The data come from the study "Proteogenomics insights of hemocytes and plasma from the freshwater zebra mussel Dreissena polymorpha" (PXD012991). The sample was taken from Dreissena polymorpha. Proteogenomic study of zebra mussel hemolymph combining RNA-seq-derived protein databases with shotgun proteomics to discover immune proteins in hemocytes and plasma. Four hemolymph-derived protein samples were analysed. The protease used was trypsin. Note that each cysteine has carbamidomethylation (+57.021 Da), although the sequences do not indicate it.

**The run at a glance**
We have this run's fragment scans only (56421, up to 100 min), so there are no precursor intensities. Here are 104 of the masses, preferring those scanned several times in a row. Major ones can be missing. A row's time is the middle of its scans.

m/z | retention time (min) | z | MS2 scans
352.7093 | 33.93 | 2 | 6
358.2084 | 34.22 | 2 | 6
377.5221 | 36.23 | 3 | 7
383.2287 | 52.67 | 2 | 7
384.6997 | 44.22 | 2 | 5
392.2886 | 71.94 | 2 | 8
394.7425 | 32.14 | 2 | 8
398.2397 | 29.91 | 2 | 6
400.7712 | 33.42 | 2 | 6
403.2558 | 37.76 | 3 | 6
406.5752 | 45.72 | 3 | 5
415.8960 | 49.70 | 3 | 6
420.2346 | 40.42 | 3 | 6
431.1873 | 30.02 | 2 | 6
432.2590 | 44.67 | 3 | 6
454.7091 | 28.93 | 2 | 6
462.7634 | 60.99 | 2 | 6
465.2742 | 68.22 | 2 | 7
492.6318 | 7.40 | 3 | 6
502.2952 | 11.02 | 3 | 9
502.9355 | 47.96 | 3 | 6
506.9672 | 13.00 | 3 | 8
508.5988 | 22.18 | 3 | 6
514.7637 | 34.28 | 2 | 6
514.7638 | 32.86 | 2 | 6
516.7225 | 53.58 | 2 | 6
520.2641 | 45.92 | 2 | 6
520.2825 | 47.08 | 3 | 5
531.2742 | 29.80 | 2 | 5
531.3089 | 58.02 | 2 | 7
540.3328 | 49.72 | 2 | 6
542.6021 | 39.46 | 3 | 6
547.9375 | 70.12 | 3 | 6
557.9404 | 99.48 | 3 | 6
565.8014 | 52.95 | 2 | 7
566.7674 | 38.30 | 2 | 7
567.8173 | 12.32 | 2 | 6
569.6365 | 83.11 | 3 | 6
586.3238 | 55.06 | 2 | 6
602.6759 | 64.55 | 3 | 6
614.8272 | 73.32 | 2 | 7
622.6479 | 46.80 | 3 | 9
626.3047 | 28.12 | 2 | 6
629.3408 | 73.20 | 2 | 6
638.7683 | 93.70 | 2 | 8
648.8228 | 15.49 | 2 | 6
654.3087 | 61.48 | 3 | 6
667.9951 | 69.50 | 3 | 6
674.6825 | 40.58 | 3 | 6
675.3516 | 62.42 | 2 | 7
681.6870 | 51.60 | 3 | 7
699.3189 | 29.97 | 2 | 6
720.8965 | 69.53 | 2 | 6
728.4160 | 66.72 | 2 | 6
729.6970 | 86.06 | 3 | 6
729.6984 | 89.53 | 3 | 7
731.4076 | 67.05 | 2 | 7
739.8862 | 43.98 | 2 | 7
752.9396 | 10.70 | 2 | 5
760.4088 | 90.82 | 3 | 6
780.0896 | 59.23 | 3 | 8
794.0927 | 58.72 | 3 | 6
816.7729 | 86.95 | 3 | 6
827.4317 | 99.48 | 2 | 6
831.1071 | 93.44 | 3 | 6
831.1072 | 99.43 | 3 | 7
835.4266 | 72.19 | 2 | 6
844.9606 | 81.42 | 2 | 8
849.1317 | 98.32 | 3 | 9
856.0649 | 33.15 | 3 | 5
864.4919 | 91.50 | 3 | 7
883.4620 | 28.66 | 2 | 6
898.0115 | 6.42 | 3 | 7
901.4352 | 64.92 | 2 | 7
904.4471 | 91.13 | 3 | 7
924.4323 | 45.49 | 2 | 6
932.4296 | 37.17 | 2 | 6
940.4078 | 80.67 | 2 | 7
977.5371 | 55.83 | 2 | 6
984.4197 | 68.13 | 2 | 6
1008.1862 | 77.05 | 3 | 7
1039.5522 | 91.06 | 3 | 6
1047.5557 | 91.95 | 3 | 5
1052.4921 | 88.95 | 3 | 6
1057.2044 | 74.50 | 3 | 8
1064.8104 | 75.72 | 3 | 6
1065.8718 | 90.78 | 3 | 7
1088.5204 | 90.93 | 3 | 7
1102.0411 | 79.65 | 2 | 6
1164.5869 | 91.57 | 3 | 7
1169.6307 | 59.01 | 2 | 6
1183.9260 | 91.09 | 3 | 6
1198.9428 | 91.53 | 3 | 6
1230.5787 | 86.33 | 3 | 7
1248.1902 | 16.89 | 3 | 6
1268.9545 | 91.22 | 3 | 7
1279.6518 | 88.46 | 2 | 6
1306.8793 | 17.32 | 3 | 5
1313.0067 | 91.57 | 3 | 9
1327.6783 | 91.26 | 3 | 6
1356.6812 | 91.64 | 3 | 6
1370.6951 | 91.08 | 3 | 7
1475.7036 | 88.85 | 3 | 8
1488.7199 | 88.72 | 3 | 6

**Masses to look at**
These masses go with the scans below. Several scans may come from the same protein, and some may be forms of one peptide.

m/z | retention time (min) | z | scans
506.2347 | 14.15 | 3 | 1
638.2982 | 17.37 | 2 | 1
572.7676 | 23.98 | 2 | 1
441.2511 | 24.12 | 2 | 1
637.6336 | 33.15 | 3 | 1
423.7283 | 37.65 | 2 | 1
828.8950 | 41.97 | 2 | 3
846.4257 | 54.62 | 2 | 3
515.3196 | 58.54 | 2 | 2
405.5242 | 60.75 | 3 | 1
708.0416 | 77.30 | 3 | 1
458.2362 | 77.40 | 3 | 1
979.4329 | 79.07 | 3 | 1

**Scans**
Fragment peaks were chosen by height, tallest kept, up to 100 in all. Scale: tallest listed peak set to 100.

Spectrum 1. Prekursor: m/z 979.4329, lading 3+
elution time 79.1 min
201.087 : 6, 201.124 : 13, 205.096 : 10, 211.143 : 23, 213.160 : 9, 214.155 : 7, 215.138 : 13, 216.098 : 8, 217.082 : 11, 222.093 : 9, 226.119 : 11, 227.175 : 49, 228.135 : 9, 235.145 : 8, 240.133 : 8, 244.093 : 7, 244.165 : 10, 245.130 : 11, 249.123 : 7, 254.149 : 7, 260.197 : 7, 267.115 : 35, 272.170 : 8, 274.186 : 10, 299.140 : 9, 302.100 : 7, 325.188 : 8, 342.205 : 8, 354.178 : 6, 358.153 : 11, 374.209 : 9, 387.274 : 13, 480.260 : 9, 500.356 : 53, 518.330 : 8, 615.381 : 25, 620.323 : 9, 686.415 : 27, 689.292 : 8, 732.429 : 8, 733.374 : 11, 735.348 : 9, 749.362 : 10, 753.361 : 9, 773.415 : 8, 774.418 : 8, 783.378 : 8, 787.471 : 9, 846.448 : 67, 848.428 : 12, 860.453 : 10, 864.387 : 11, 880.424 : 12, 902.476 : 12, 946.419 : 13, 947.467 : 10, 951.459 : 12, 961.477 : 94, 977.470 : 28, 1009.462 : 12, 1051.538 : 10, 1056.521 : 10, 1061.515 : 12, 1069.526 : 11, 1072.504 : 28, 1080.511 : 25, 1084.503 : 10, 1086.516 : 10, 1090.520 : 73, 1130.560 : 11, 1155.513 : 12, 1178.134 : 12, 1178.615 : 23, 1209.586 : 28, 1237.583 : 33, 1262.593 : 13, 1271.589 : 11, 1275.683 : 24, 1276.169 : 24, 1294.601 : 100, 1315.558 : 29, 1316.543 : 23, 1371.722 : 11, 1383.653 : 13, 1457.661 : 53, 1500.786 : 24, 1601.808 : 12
Suggested sequence: TDWGSTALHDACYYGFEDCADILVR picked at isotope +1
How sure: 0.99
From: Tyrosine-protein kinase (DPMN_064940, A0A9D4CD60)
Assigned peaks: int GF at 205.10; int LV at 213.16; b2 at 217.08; int IL at 227.18; y2 at 274.19; y3 at 387.27; y4 at 500.36; y5 at 615.38; y6 at 686.42; y7 at 846.45; y8 at 961.48; y9-H2O at 1072.50; y9 at 1090.52; b11 at 1155.51; y10 at 1237.58; y11 at 1294.60; b12 at 1315.56; y12 at 1457.66

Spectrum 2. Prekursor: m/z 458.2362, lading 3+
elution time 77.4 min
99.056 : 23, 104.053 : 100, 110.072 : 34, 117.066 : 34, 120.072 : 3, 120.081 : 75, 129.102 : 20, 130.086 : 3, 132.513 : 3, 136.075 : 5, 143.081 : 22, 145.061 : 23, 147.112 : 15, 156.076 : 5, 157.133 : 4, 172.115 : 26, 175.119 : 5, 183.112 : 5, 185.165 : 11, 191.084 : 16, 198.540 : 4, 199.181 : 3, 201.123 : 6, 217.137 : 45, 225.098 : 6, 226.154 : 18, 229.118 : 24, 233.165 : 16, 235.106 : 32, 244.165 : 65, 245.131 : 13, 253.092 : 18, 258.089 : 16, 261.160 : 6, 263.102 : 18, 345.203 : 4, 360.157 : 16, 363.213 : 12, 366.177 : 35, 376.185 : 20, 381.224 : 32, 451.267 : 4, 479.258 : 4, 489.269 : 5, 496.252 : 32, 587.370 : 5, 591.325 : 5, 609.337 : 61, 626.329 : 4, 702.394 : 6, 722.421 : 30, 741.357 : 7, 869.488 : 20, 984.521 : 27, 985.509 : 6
Suggested sequence: GSMLDFLLDHPK
How sure: 0.99
From: Tyrosine-protein kinase (DPMN_064940, A0A9D4CD60)
Assigned peaks: imm. M at 104.05; imm. H at 110.07; a2 at 117.07; imm. F at 120.08; y1-H2O at 129.10; y1-NH3 at 130.09; b2 at 145.06; y1 at 147.11; int LD-CO at 201.12; int ML-CO at 217.14; int DH-CO at 225.10; y2-H2O at 226.15; int LD at 229.12; int FL-CO at 233.17; int DF-CO at 235.11; y2 at 244.17; int ML at 245.13; int DH at 253.09; b3-H2O at 258.09; int FL at 261.16; int DF at 263.10; int MLD at 360.16; y3-H2O at 363.21; int LDH at 366.18; int LDF at 376.19; y3 at 381.22; int LLDH at 479.26; int LDFL at 489.27; y4 at 496.25; y5-H2O at 591.33; y5 at 609.34; y6 at 722.42; y7 at 869.49; y8 at 984.52

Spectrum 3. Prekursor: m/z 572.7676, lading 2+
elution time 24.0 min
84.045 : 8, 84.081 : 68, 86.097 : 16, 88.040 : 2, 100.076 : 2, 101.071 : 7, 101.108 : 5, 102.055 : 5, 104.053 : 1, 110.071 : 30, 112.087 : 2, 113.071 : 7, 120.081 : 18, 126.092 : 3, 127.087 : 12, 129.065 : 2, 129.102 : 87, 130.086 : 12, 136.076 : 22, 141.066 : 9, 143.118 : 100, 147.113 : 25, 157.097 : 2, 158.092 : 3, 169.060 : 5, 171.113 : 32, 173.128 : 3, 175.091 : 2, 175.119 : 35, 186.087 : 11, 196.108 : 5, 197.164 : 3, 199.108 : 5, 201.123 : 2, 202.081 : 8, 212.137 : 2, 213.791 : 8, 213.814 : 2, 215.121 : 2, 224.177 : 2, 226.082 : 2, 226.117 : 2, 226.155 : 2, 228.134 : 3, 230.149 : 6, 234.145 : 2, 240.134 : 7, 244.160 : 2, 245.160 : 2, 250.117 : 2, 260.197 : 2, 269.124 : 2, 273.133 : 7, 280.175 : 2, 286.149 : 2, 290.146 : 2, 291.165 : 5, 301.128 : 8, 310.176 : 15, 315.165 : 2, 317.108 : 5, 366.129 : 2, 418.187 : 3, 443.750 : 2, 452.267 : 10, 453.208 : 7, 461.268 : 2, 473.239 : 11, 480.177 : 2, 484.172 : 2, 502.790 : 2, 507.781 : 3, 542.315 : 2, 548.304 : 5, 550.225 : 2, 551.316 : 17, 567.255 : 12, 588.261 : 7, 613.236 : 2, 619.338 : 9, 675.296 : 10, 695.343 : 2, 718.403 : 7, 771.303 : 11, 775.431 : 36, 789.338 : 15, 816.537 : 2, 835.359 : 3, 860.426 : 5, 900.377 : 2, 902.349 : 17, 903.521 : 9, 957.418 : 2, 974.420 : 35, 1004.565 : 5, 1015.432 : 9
Suggested sequence: AVGQNSDYYK
How sure: 0.99
From: Tyrosine-protein kinase (DPMN_064940, A0A9D4CD60)
Assigned peaks: imm. Q-NH3 at 84.05; imm. K-NH3 at 84.08; imm. D at 88.04; imm. Q at 101.07; imm. K at 101.11; y1-H2O at 129.10; y1-NH3 at 130.09; imm. Y at 136.08; a2 at 143.12; y1 at 147.11; b2 at 171.11; b3 at 228.13; y2 at 310.18; int NSD at 317.11; int SDY at 366.13; b5-NH3 at 453.21; y3 at 473.24; y4 at 588.26; y5 at 675.30; y6 at 789.34; b8 at 835.36; y7-NH3 at 900.38; y8 at 974.42

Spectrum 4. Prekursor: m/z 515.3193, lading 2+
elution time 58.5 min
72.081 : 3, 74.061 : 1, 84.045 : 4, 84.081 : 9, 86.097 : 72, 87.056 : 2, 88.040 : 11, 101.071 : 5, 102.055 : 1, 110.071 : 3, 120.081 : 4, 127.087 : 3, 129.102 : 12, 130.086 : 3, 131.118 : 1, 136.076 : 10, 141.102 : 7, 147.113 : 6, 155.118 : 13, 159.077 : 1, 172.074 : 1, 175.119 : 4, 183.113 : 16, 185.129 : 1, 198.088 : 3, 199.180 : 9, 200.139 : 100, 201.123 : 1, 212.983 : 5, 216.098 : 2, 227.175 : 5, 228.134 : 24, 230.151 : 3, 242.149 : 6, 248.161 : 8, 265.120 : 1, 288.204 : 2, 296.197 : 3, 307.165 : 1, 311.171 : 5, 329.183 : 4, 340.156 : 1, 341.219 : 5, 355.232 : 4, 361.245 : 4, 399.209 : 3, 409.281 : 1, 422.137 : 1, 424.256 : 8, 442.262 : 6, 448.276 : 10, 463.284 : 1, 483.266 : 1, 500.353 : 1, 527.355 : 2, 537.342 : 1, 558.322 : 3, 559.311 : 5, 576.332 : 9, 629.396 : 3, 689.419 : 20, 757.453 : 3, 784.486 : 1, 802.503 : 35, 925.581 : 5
Suggested sequence: NILLQSITK
How sure: 0.99
From: Tyrosine-protein kinase (DPMN_064940, A0A9D4CD60)
Assigned peaks: imm. T at 74.06; imm. Q-NH3 at 84.05; imm. K-NH3 at 84.08; imm. L/I at 86.10; a1 at 87.06; imm. Q at 101.07; y1-H2O at 129.10; y1-NH3 at 130.09; y1 at 147.11; int SI-H2O at 183.11; int QS-H2O at 198.09; int IL-CO at 199.18; a2 at 200.14; int SI at 201.12; int QS at 216.10; int IL at 227.18; b2 at 228.13; y2-H2O at 230.15; int LQ at 242.15; y2 at 248.16; int LQS-H2O at 311.17; int LQS at 329.18; b3 at 341.22; int LLQ at 355.23; y3 at 361.25; y4 at 448.28; y5-H2O at 558.32; y5-NH3 at 559.31; y5 at 576.33; y6 at 689.42; y7-H2O at 784.49; y7 at 802.50

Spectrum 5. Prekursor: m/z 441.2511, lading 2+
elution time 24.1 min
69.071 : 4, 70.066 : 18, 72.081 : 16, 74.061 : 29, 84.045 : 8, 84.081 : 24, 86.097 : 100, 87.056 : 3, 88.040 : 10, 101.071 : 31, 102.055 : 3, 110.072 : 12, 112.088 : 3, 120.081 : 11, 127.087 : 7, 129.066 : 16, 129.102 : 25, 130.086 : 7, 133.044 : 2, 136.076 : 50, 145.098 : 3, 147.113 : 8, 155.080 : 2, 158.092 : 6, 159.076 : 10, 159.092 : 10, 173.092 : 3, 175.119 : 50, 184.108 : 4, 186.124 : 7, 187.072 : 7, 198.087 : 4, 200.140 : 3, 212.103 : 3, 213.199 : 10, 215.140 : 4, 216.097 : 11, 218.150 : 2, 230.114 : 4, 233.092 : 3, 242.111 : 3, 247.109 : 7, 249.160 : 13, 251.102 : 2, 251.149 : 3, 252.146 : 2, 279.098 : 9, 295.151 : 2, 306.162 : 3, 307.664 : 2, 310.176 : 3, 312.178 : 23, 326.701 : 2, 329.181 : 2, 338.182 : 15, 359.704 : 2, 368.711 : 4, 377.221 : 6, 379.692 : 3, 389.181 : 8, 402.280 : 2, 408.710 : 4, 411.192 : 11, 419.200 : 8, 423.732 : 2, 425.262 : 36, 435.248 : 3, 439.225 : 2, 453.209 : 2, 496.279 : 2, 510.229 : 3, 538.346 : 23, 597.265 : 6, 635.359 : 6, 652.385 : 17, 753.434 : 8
Suggested sequence: GATNLLHR
How sure: 0.99
From: Tyrosine-protein kinase (DPMN_064940, A0A9D4CD60)
Assigned peaks: imm. T at 74.06; imm. L/I at 86.10; imm. N at 87.06; a2 at 101.07; imm. H at 110.07; imm. R-NH3 at 112.09; b2 at 129.07; int AT-CO at 145.10; int AT-H2O at 155.08; y1-NH3 at 158.09; int AT at 173.09; y1 at 175.12; int TN-H2O at 198.09; b3-H2O at 212.10; int TN at 216.10; b3 at 230.11; int LH at 251.15; y2-NH3 at 295.15; y2 at 312.18; y5 2+ at 326.70; int TNL at 329.18; y6-NH3 2+ at 368.71; y6 2+ at 377.22; y3 at 425.26; b5-H2O at 439.23; y4 at 538.35; y5-NH3 at 635.36; y5 at 652.39; y6 at 753.43

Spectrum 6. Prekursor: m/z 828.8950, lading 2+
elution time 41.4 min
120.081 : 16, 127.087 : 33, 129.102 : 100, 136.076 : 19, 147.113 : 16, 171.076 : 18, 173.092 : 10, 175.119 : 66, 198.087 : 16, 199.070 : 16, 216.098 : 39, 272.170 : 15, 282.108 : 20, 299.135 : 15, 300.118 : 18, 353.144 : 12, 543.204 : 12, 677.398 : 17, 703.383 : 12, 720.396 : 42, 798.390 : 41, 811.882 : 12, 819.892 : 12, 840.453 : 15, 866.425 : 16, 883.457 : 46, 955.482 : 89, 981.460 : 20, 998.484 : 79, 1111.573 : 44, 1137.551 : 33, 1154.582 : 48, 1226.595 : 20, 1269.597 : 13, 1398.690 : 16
Suggested sequence: QSTADGVDYSSSLK[Carbamyl]R
How sure: 0.80
Also possible: anything else, 0.20
From: Tyrosine-protein kinase (DPMN_064940, A0A9D4CD60), if the peptide is right
Assigned peaks: imm. Y at 136.08; int TA at 173.09; y1 at 175.12; b2-H2O at 198.09; b2-NH3 at 199.07; b2 at 216.10; b3-H2O at 299.14; b3-NH3 at 300.12; b6-NH3 at 543.20; y6 at 720.40; precursor-H2O 2+ at 819.89; y7-NH3 at 866.43; y7 at 883.46; y8-NH3 at 981.46; y8 at 998.48; y10-NH3 at 1137.55; y10 at 1154.58; y11 at 1269.60

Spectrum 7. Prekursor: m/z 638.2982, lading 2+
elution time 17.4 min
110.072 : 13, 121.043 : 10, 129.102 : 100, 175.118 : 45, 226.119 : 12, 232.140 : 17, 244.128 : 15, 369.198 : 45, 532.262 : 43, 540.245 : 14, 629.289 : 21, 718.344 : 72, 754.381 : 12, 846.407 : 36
Suggested sequence: EGDKQWYHGR
How sure: 0.99
From: Tyrosine-protein kinase (DPMN_064940, A0A9D4CD60)
Assigned peaks: imm. H at 110.07; y1 at 175.12; y2 at 232.14; int DK at 244.13; y3 at 369.20; y4 at 532.26; b5-H2O at 540.25; precursor-H2O 2+ at 629.29; y5 at 718.34; y6 at 846.41

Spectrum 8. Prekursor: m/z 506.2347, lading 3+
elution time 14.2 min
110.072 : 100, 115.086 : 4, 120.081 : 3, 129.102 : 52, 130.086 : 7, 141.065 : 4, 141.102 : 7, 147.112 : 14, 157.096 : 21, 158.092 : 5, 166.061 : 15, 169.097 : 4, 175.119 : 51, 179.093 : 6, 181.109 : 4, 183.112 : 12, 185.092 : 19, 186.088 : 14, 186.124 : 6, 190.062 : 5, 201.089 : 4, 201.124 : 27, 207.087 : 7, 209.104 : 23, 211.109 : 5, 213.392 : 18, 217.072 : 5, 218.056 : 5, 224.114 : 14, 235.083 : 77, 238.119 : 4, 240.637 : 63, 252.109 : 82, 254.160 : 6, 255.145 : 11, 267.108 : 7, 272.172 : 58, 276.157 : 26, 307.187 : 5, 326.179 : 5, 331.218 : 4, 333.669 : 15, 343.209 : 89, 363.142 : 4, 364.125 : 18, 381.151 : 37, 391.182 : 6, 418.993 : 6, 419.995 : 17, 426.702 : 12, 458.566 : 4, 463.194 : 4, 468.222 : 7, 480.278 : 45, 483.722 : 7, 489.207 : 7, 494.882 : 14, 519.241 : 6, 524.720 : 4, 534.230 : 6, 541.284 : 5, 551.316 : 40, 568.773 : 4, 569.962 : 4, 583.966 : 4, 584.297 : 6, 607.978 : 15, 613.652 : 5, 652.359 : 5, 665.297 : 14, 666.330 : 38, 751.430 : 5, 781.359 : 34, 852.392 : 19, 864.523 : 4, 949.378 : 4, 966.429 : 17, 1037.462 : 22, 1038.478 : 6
Suggested sequence: NHEVANADDAHAPR
How sure: 0.99
From: EamA domain-containing protein (DPMN_128305, A0A9D4JWA4)
Assigned peaks: imm. H at 110.07; int AP-CO at 141.10; y1-NH3 at 158.09; int AP at 169.10; y1 at 175.12; int AH-CO at 181.11; int AN at 186.09; int AH at 209.10; a2 at 224.11; b2-NH3 at 235.08; y4 2+ at 240.64; b2 at 252.11; y2-H2O at 254.16; y2-NH3 at 255.15; int HE at 267.11; y2 at 272.17; y5 2+ at 276.16; y3-NH3 at 326.18; y6 2+ at 333.67; y3 at 343.21; b3-H2O at 363.14; b3-NH3 at 364.13; b3 at 381.15; y7 2+ at 391.18; y8 2+ at 426.70; b4-NH3 at 463.19; y13 3+ at 468.22; y9 2+ at 483.72; y10 2+ at 519.24; b5-NH3 at 534.23; y11 2+ at 568.77; b6 at 665.30; y6 at 666.33; y7 at 781.36; y8 at 852.39; y9 at 966.43; y10 at 1037.46

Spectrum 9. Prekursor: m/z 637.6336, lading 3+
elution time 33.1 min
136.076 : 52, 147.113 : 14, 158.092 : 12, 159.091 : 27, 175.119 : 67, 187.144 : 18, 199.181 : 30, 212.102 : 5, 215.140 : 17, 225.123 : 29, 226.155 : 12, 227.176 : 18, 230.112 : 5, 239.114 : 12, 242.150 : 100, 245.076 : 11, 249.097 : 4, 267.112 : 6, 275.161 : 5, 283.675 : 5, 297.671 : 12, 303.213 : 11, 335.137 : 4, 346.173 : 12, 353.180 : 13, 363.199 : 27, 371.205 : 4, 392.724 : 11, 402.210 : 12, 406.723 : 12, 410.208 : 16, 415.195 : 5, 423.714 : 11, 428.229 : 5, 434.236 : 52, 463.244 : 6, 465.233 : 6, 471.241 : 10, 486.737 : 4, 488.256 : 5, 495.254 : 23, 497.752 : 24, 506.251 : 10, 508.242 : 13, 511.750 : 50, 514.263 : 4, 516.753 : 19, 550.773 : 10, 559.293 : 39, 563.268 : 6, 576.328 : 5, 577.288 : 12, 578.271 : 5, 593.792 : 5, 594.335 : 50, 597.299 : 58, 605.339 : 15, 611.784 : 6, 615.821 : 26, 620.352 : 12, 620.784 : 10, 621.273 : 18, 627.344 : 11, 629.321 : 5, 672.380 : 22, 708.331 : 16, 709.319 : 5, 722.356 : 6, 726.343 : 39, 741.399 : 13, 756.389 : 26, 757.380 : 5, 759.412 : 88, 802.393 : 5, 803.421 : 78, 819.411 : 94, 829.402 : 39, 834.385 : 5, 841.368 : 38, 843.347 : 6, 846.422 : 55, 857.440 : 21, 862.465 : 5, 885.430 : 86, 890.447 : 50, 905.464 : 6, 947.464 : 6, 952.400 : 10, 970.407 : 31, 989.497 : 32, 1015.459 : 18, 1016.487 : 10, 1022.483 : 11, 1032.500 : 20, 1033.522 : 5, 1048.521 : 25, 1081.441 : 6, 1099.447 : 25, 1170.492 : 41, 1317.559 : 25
Suggested sequence: KLNTHFAEEDEYASTR
How sure: 0.99
From: Tyrosine-protein kinase (DPMN_064940, A0A9D4CD60)
Assigned peaks: imm. Y at 136.08; y1-NH3 at 158.09; y1 at 175.12; b5 2+ at 297.67; y3-NH3 at 346.17; y3 at 363.20; b6 2+ at 371.21; b7 2+ at 406.72; y4 at 434.24; b8 2+ at 471.24; b5-H2O at 576.33; b5 at 594.34; y5 at 597.30; y6-H2O at 708.33; y6-NH3 at 709.32; y6 at 726.34; b6 at 741.40; y7 at 841.37; y8-H2O at 952.40; y8 at 970.41; y9-H2O at 1081.44; y9 at 1099.45; y10 at 1170.49; y11 at 1317.56

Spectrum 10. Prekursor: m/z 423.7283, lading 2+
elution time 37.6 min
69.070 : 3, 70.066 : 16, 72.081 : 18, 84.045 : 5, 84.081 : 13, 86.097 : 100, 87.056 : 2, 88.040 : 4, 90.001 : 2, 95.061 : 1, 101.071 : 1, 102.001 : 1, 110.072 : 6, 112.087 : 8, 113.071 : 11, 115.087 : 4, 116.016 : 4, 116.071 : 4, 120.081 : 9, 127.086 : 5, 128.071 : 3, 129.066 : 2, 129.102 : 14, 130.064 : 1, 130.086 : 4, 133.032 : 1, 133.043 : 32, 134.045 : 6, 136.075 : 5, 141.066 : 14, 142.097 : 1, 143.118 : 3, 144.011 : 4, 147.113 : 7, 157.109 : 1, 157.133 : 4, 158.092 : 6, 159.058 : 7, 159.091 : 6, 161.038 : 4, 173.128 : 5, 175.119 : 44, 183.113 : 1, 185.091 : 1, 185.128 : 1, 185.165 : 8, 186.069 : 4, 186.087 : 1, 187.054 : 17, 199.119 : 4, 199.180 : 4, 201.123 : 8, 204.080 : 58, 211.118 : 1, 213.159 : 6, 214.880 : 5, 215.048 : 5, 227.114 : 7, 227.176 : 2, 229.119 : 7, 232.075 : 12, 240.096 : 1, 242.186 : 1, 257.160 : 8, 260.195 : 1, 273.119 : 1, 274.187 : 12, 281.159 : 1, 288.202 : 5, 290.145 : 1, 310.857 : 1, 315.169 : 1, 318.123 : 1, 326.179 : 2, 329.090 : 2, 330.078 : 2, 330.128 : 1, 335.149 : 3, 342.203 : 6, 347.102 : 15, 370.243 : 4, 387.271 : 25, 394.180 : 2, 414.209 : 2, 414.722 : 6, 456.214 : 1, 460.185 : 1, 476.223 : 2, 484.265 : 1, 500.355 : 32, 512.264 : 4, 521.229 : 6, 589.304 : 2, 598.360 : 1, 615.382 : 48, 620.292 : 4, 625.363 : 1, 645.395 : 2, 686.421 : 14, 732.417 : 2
Suggested sequence: CADILVR
How sure: 0.99
From: Tyrosine-protein kinase (DPMN_064940, A0A9D4CD60)
Assigned peaks: imm. V at 72.08; imm. L/I at 86.10; imm. D at 88.04; imm. R-NH3 at 112.09; a1 at 133.04; a1 M+1 at 134.05; y1-H2O at 157.11; y1-NH3 at 158.09; y1 at 175.12; int LV-CO at 185.17; int IL-CO at 199.18; int DI-CO at 201.12; a2 at 204.08; int LV at 213.16; int IL at 227.18; int DI at 229.12; b2 at 232.08; y2-NH3 at 257.16; y2 at 274.19; b3-H2O at 329.09; int DIL at 342.20; b3 at 347.10; y3-NH3 at 370.24; y3 at 387.27; precursor-H2O 2+ at 414.72; b4 at 460.19; y4 at 500.36; y5-NH3 at 598.36; y5 at 615.38; y6 at 686.42

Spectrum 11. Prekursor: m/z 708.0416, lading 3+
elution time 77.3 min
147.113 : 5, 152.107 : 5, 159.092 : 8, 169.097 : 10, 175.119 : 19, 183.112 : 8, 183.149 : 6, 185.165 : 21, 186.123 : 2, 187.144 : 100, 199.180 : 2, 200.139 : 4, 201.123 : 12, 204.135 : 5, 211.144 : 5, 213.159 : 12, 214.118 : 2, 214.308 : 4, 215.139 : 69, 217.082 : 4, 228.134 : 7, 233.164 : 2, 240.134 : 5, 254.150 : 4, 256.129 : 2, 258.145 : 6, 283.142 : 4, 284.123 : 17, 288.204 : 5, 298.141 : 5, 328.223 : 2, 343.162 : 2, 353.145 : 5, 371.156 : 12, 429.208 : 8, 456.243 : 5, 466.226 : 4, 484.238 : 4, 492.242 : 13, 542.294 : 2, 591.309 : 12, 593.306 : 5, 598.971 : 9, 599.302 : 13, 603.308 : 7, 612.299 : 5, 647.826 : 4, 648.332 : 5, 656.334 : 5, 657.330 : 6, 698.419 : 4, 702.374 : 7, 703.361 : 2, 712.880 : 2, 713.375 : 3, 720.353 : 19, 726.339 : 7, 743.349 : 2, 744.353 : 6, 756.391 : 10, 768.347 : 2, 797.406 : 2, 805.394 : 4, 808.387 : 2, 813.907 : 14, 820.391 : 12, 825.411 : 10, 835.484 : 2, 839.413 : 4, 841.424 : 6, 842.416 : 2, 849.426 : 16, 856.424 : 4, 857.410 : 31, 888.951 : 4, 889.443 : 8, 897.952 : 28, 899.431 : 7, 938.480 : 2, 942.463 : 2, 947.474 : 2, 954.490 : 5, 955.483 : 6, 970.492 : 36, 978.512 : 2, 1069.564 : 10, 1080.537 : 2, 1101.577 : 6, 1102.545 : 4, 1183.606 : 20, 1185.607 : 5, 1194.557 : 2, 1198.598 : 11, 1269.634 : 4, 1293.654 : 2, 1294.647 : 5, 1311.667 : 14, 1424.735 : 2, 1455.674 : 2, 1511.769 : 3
Suggested sequence: TILPADSLQNVLHEVSTER
How sure: 0.99
From: GCS light chain (DPMN_178007, A0A9D4EA23)
Assigned peaks: int PA at 169.10; y1 at 175.12; int SL-H2O at 183.11; int LP-CO at 183.15; int VL-CO at 185.17; int NV-CO at 186.12; a2 at 187.14; int SL at 201.12; int LP at 211.14; int VL at 213.16; int NV at 214.12; b2 at 215.14; int PAD at 284.12; b3 at 328.22; int PADS at 371.16; y7 2+ at 429.21; int PADSL at 484.24; y4 at 492.24; y5 at 591.31; y16 3+ at 598.97; y16 3+ M+1 at 599.30; int PADSLQ at 612.30; y11-NH3 2+ at 647.83; y11-NH3 2+ M+1 at 648.33; y11 2+ at 656.33; precursor-NH3 3+ at 702.37; y12 2+ at 712.88; y12 2+ M+1 at 713.38; y6 at 720.35; y13 2+ at 756.39; y14-NH3 2+ at 805.39; y14 2+ at 813.91; y15 2+ at 849.43; y7 at 857.41; y16-H2O 2+ at 888.95; y16-NH3 2+ at 889.44; y16 2+ at 897.95; y17 2+ at 954.49; y8 at 970.49; y9 at 1069.56; y10 at 1183.61; y11-H2O at 1293.65; y11-NH3 at 1294.65; y11 at 1311.67; y12 at 1424.74; y13 at 1511.77

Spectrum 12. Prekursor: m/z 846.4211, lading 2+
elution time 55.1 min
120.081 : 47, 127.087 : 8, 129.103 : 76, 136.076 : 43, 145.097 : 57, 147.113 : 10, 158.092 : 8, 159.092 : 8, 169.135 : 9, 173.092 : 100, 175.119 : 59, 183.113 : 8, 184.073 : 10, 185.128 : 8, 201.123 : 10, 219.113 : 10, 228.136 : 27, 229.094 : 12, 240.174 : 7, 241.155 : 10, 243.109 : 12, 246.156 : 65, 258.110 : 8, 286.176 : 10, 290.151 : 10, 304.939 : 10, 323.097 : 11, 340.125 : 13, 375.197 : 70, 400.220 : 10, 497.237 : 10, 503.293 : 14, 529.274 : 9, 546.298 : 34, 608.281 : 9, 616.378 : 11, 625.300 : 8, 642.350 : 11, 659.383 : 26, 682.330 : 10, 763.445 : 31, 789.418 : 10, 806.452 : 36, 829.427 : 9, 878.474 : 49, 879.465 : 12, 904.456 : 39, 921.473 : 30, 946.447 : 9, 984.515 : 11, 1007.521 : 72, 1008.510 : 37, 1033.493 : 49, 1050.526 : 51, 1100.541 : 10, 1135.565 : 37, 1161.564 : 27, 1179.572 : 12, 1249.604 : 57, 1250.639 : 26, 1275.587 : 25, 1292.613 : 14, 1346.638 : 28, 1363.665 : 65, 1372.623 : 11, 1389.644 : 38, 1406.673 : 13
Suggested sequence: TAINNQEDFLK[Carbamyl]EAR
How sure: 0.90
From: Tyrosine-protein kinase (DPMN_064940, A0A9D4CD60)
Assigned peaks: imm. F at 120.08; a2 at 145.10; y1-NH3 at 158.09; b2 at 173.09; y1 at 175.12; int AI at 185.13; int IN at 228.14; int NN at 229.09; int NQ at 243.11; y2 at 246.16; int QE at 258.11; b3 at 286.18; y3 at 375.20; b4 at 400.22; b5-NH3 at 497.24; y4-NH3 at 529.27; y4 at 546.30; b6-NH3 at 625.30; y5-NH3 at 642.35; y5 at 659.38; y6-NH3 at 789.42; y6 at 806.45; y7-NH3 at 904.46; y7 at 921.47; y8-NH3 at 1033.49; y8 at 1050.53; y9-NH3 at 1161.56; y10-NH3 at 1275.59; y10 at 1292.61; y11-NH3 at 1389.64; y11 at 1406.67

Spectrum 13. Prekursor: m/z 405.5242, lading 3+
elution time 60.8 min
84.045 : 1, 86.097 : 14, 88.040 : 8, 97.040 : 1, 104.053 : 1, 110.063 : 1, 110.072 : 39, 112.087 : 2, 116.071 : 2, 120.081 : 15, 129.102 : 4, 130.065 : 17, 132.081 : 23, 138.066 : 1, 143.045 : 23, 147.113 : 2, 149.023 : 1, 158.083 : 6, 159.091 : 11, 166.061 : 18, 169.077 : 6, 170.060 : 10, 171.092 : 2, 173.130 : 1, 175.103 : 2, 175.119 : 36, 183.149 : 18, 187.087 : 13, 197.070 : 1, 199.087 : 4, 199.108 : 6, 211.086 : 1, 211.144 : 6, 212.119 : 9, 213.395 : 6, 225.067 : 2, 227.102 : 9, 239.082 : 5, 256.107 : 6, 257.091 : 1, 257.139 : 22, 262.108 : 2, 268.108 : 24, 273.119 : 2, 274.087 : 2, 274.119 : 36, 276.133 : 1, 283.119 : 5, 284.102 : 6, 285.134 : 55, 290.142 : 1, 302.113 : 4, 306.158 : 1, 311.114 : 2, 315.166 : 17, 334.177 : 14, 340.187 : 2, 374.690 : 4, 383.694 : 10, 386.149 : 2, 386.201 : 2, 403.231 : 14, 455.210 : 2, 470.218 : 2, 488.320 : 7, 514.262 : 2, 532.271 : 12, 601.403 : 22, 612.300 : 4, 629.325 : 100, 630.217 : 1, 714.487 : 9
Suggested sequence: DWFHPEIDR
How sure: 0.99
From: Tyrosine-protein kinase (DPMN_064940, A0A9D4CD60)
Assigned peaks: imm. E-H2O at 84.05; imm. L/I at 86.10; a1 at 88.04; imm. H at 110.07; imm. R-NH3 at 112.09; imm. F at 120.08; imm. W at 159.09; y1 at 175.12; int PE-CO at 199.11; int PE at 227.10; int FH-CO at 257.14; y2-NH3 at 273.12; a2 at 274.12; b2-H2O at 284.10; int FH at 285.13; y2 at 290.14; b2 at 302.11; y5-H2O 2+ at 306.16; y5 2+ at 315.17; int PEI at 340.19; y6-H2O 2+ at 374.69; y6 2+ at 383.69; y3-NH3 at 386.20; y3 at 403.23; int PEID at 455.21; y4-H2O at 514.26; y4 at 532.27; y5-NH3 at 612.30; y5 at 629.33

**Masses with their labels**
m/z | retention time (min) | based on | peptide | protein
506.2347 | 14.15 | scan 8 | NHEVANADDAHAPR | EamA domain-containing protein (A0A9D4JWA4)
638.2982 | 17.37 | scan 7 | EGDKQWYHGR | Tyrosine-protein kinase (A0A9D4CD60)
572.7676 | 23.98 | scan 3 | AVGQNSDYYK | Tyrosine-protein kinase (A0A9D4CD60)
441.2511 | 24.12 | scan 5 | GATNLLHR | Tyrosine-protein kinase (A0A9D4CD60)
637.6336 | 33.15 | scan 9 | KLNTHFAEEDEYASTR | Tyrosine-protein kinase (A0A9D4CD60)
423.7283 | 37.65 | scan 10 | CADILVR | Tyrosine-protein kinase (A0A9D4CD60)
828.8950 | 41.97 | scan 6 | QSTADGVDYSSSLK[Carbamyl]R (uncertain) | Tyrosine-protein kinase (A0A9D4CD60), if the peptide is right
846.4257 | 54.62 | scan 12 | TAINNQEDFLK[Carbamyl]EAR | Tyrosine-protein kinase (A0A9D4CD60)
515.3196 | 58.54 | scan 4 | NILLQSITK | Tyrosine-protein kinase (A0A9D4CD60)
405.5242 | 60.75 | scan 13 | DWFHPEIDR | Tyrosine-protein kinase (A0A9D4CD60)
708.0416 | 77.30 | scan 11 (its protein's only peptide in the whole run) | TILPADSLQNVLHEVSTER | GCS light chain (A0A9D4EA23) (rests on one peptide)
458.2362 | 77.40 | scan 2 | GSMLDFLLDHPK | Tyrosine-protein kinase (A0A9D4CD60)
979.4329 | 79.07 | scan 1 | TDWGSTALHDACYYGFEDCADILVR picked at isotope +1 | Tyrosine-protein kinase (A0A9D4CD60)

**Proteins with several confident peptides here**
- Scans 1, 2, 3, 4, 5, 7, 9, 10, 12 and 13: 10 peptides of Tyrosine-protein kinase (DPMN_064940, A0A9D4CD60). These scans cover residues 49-58, 168-175, 201-225, 339-347, 676-689, 723-734, 769-777, 788-797 and 891-906 of its 916 residues. Scan 6 may belong here too.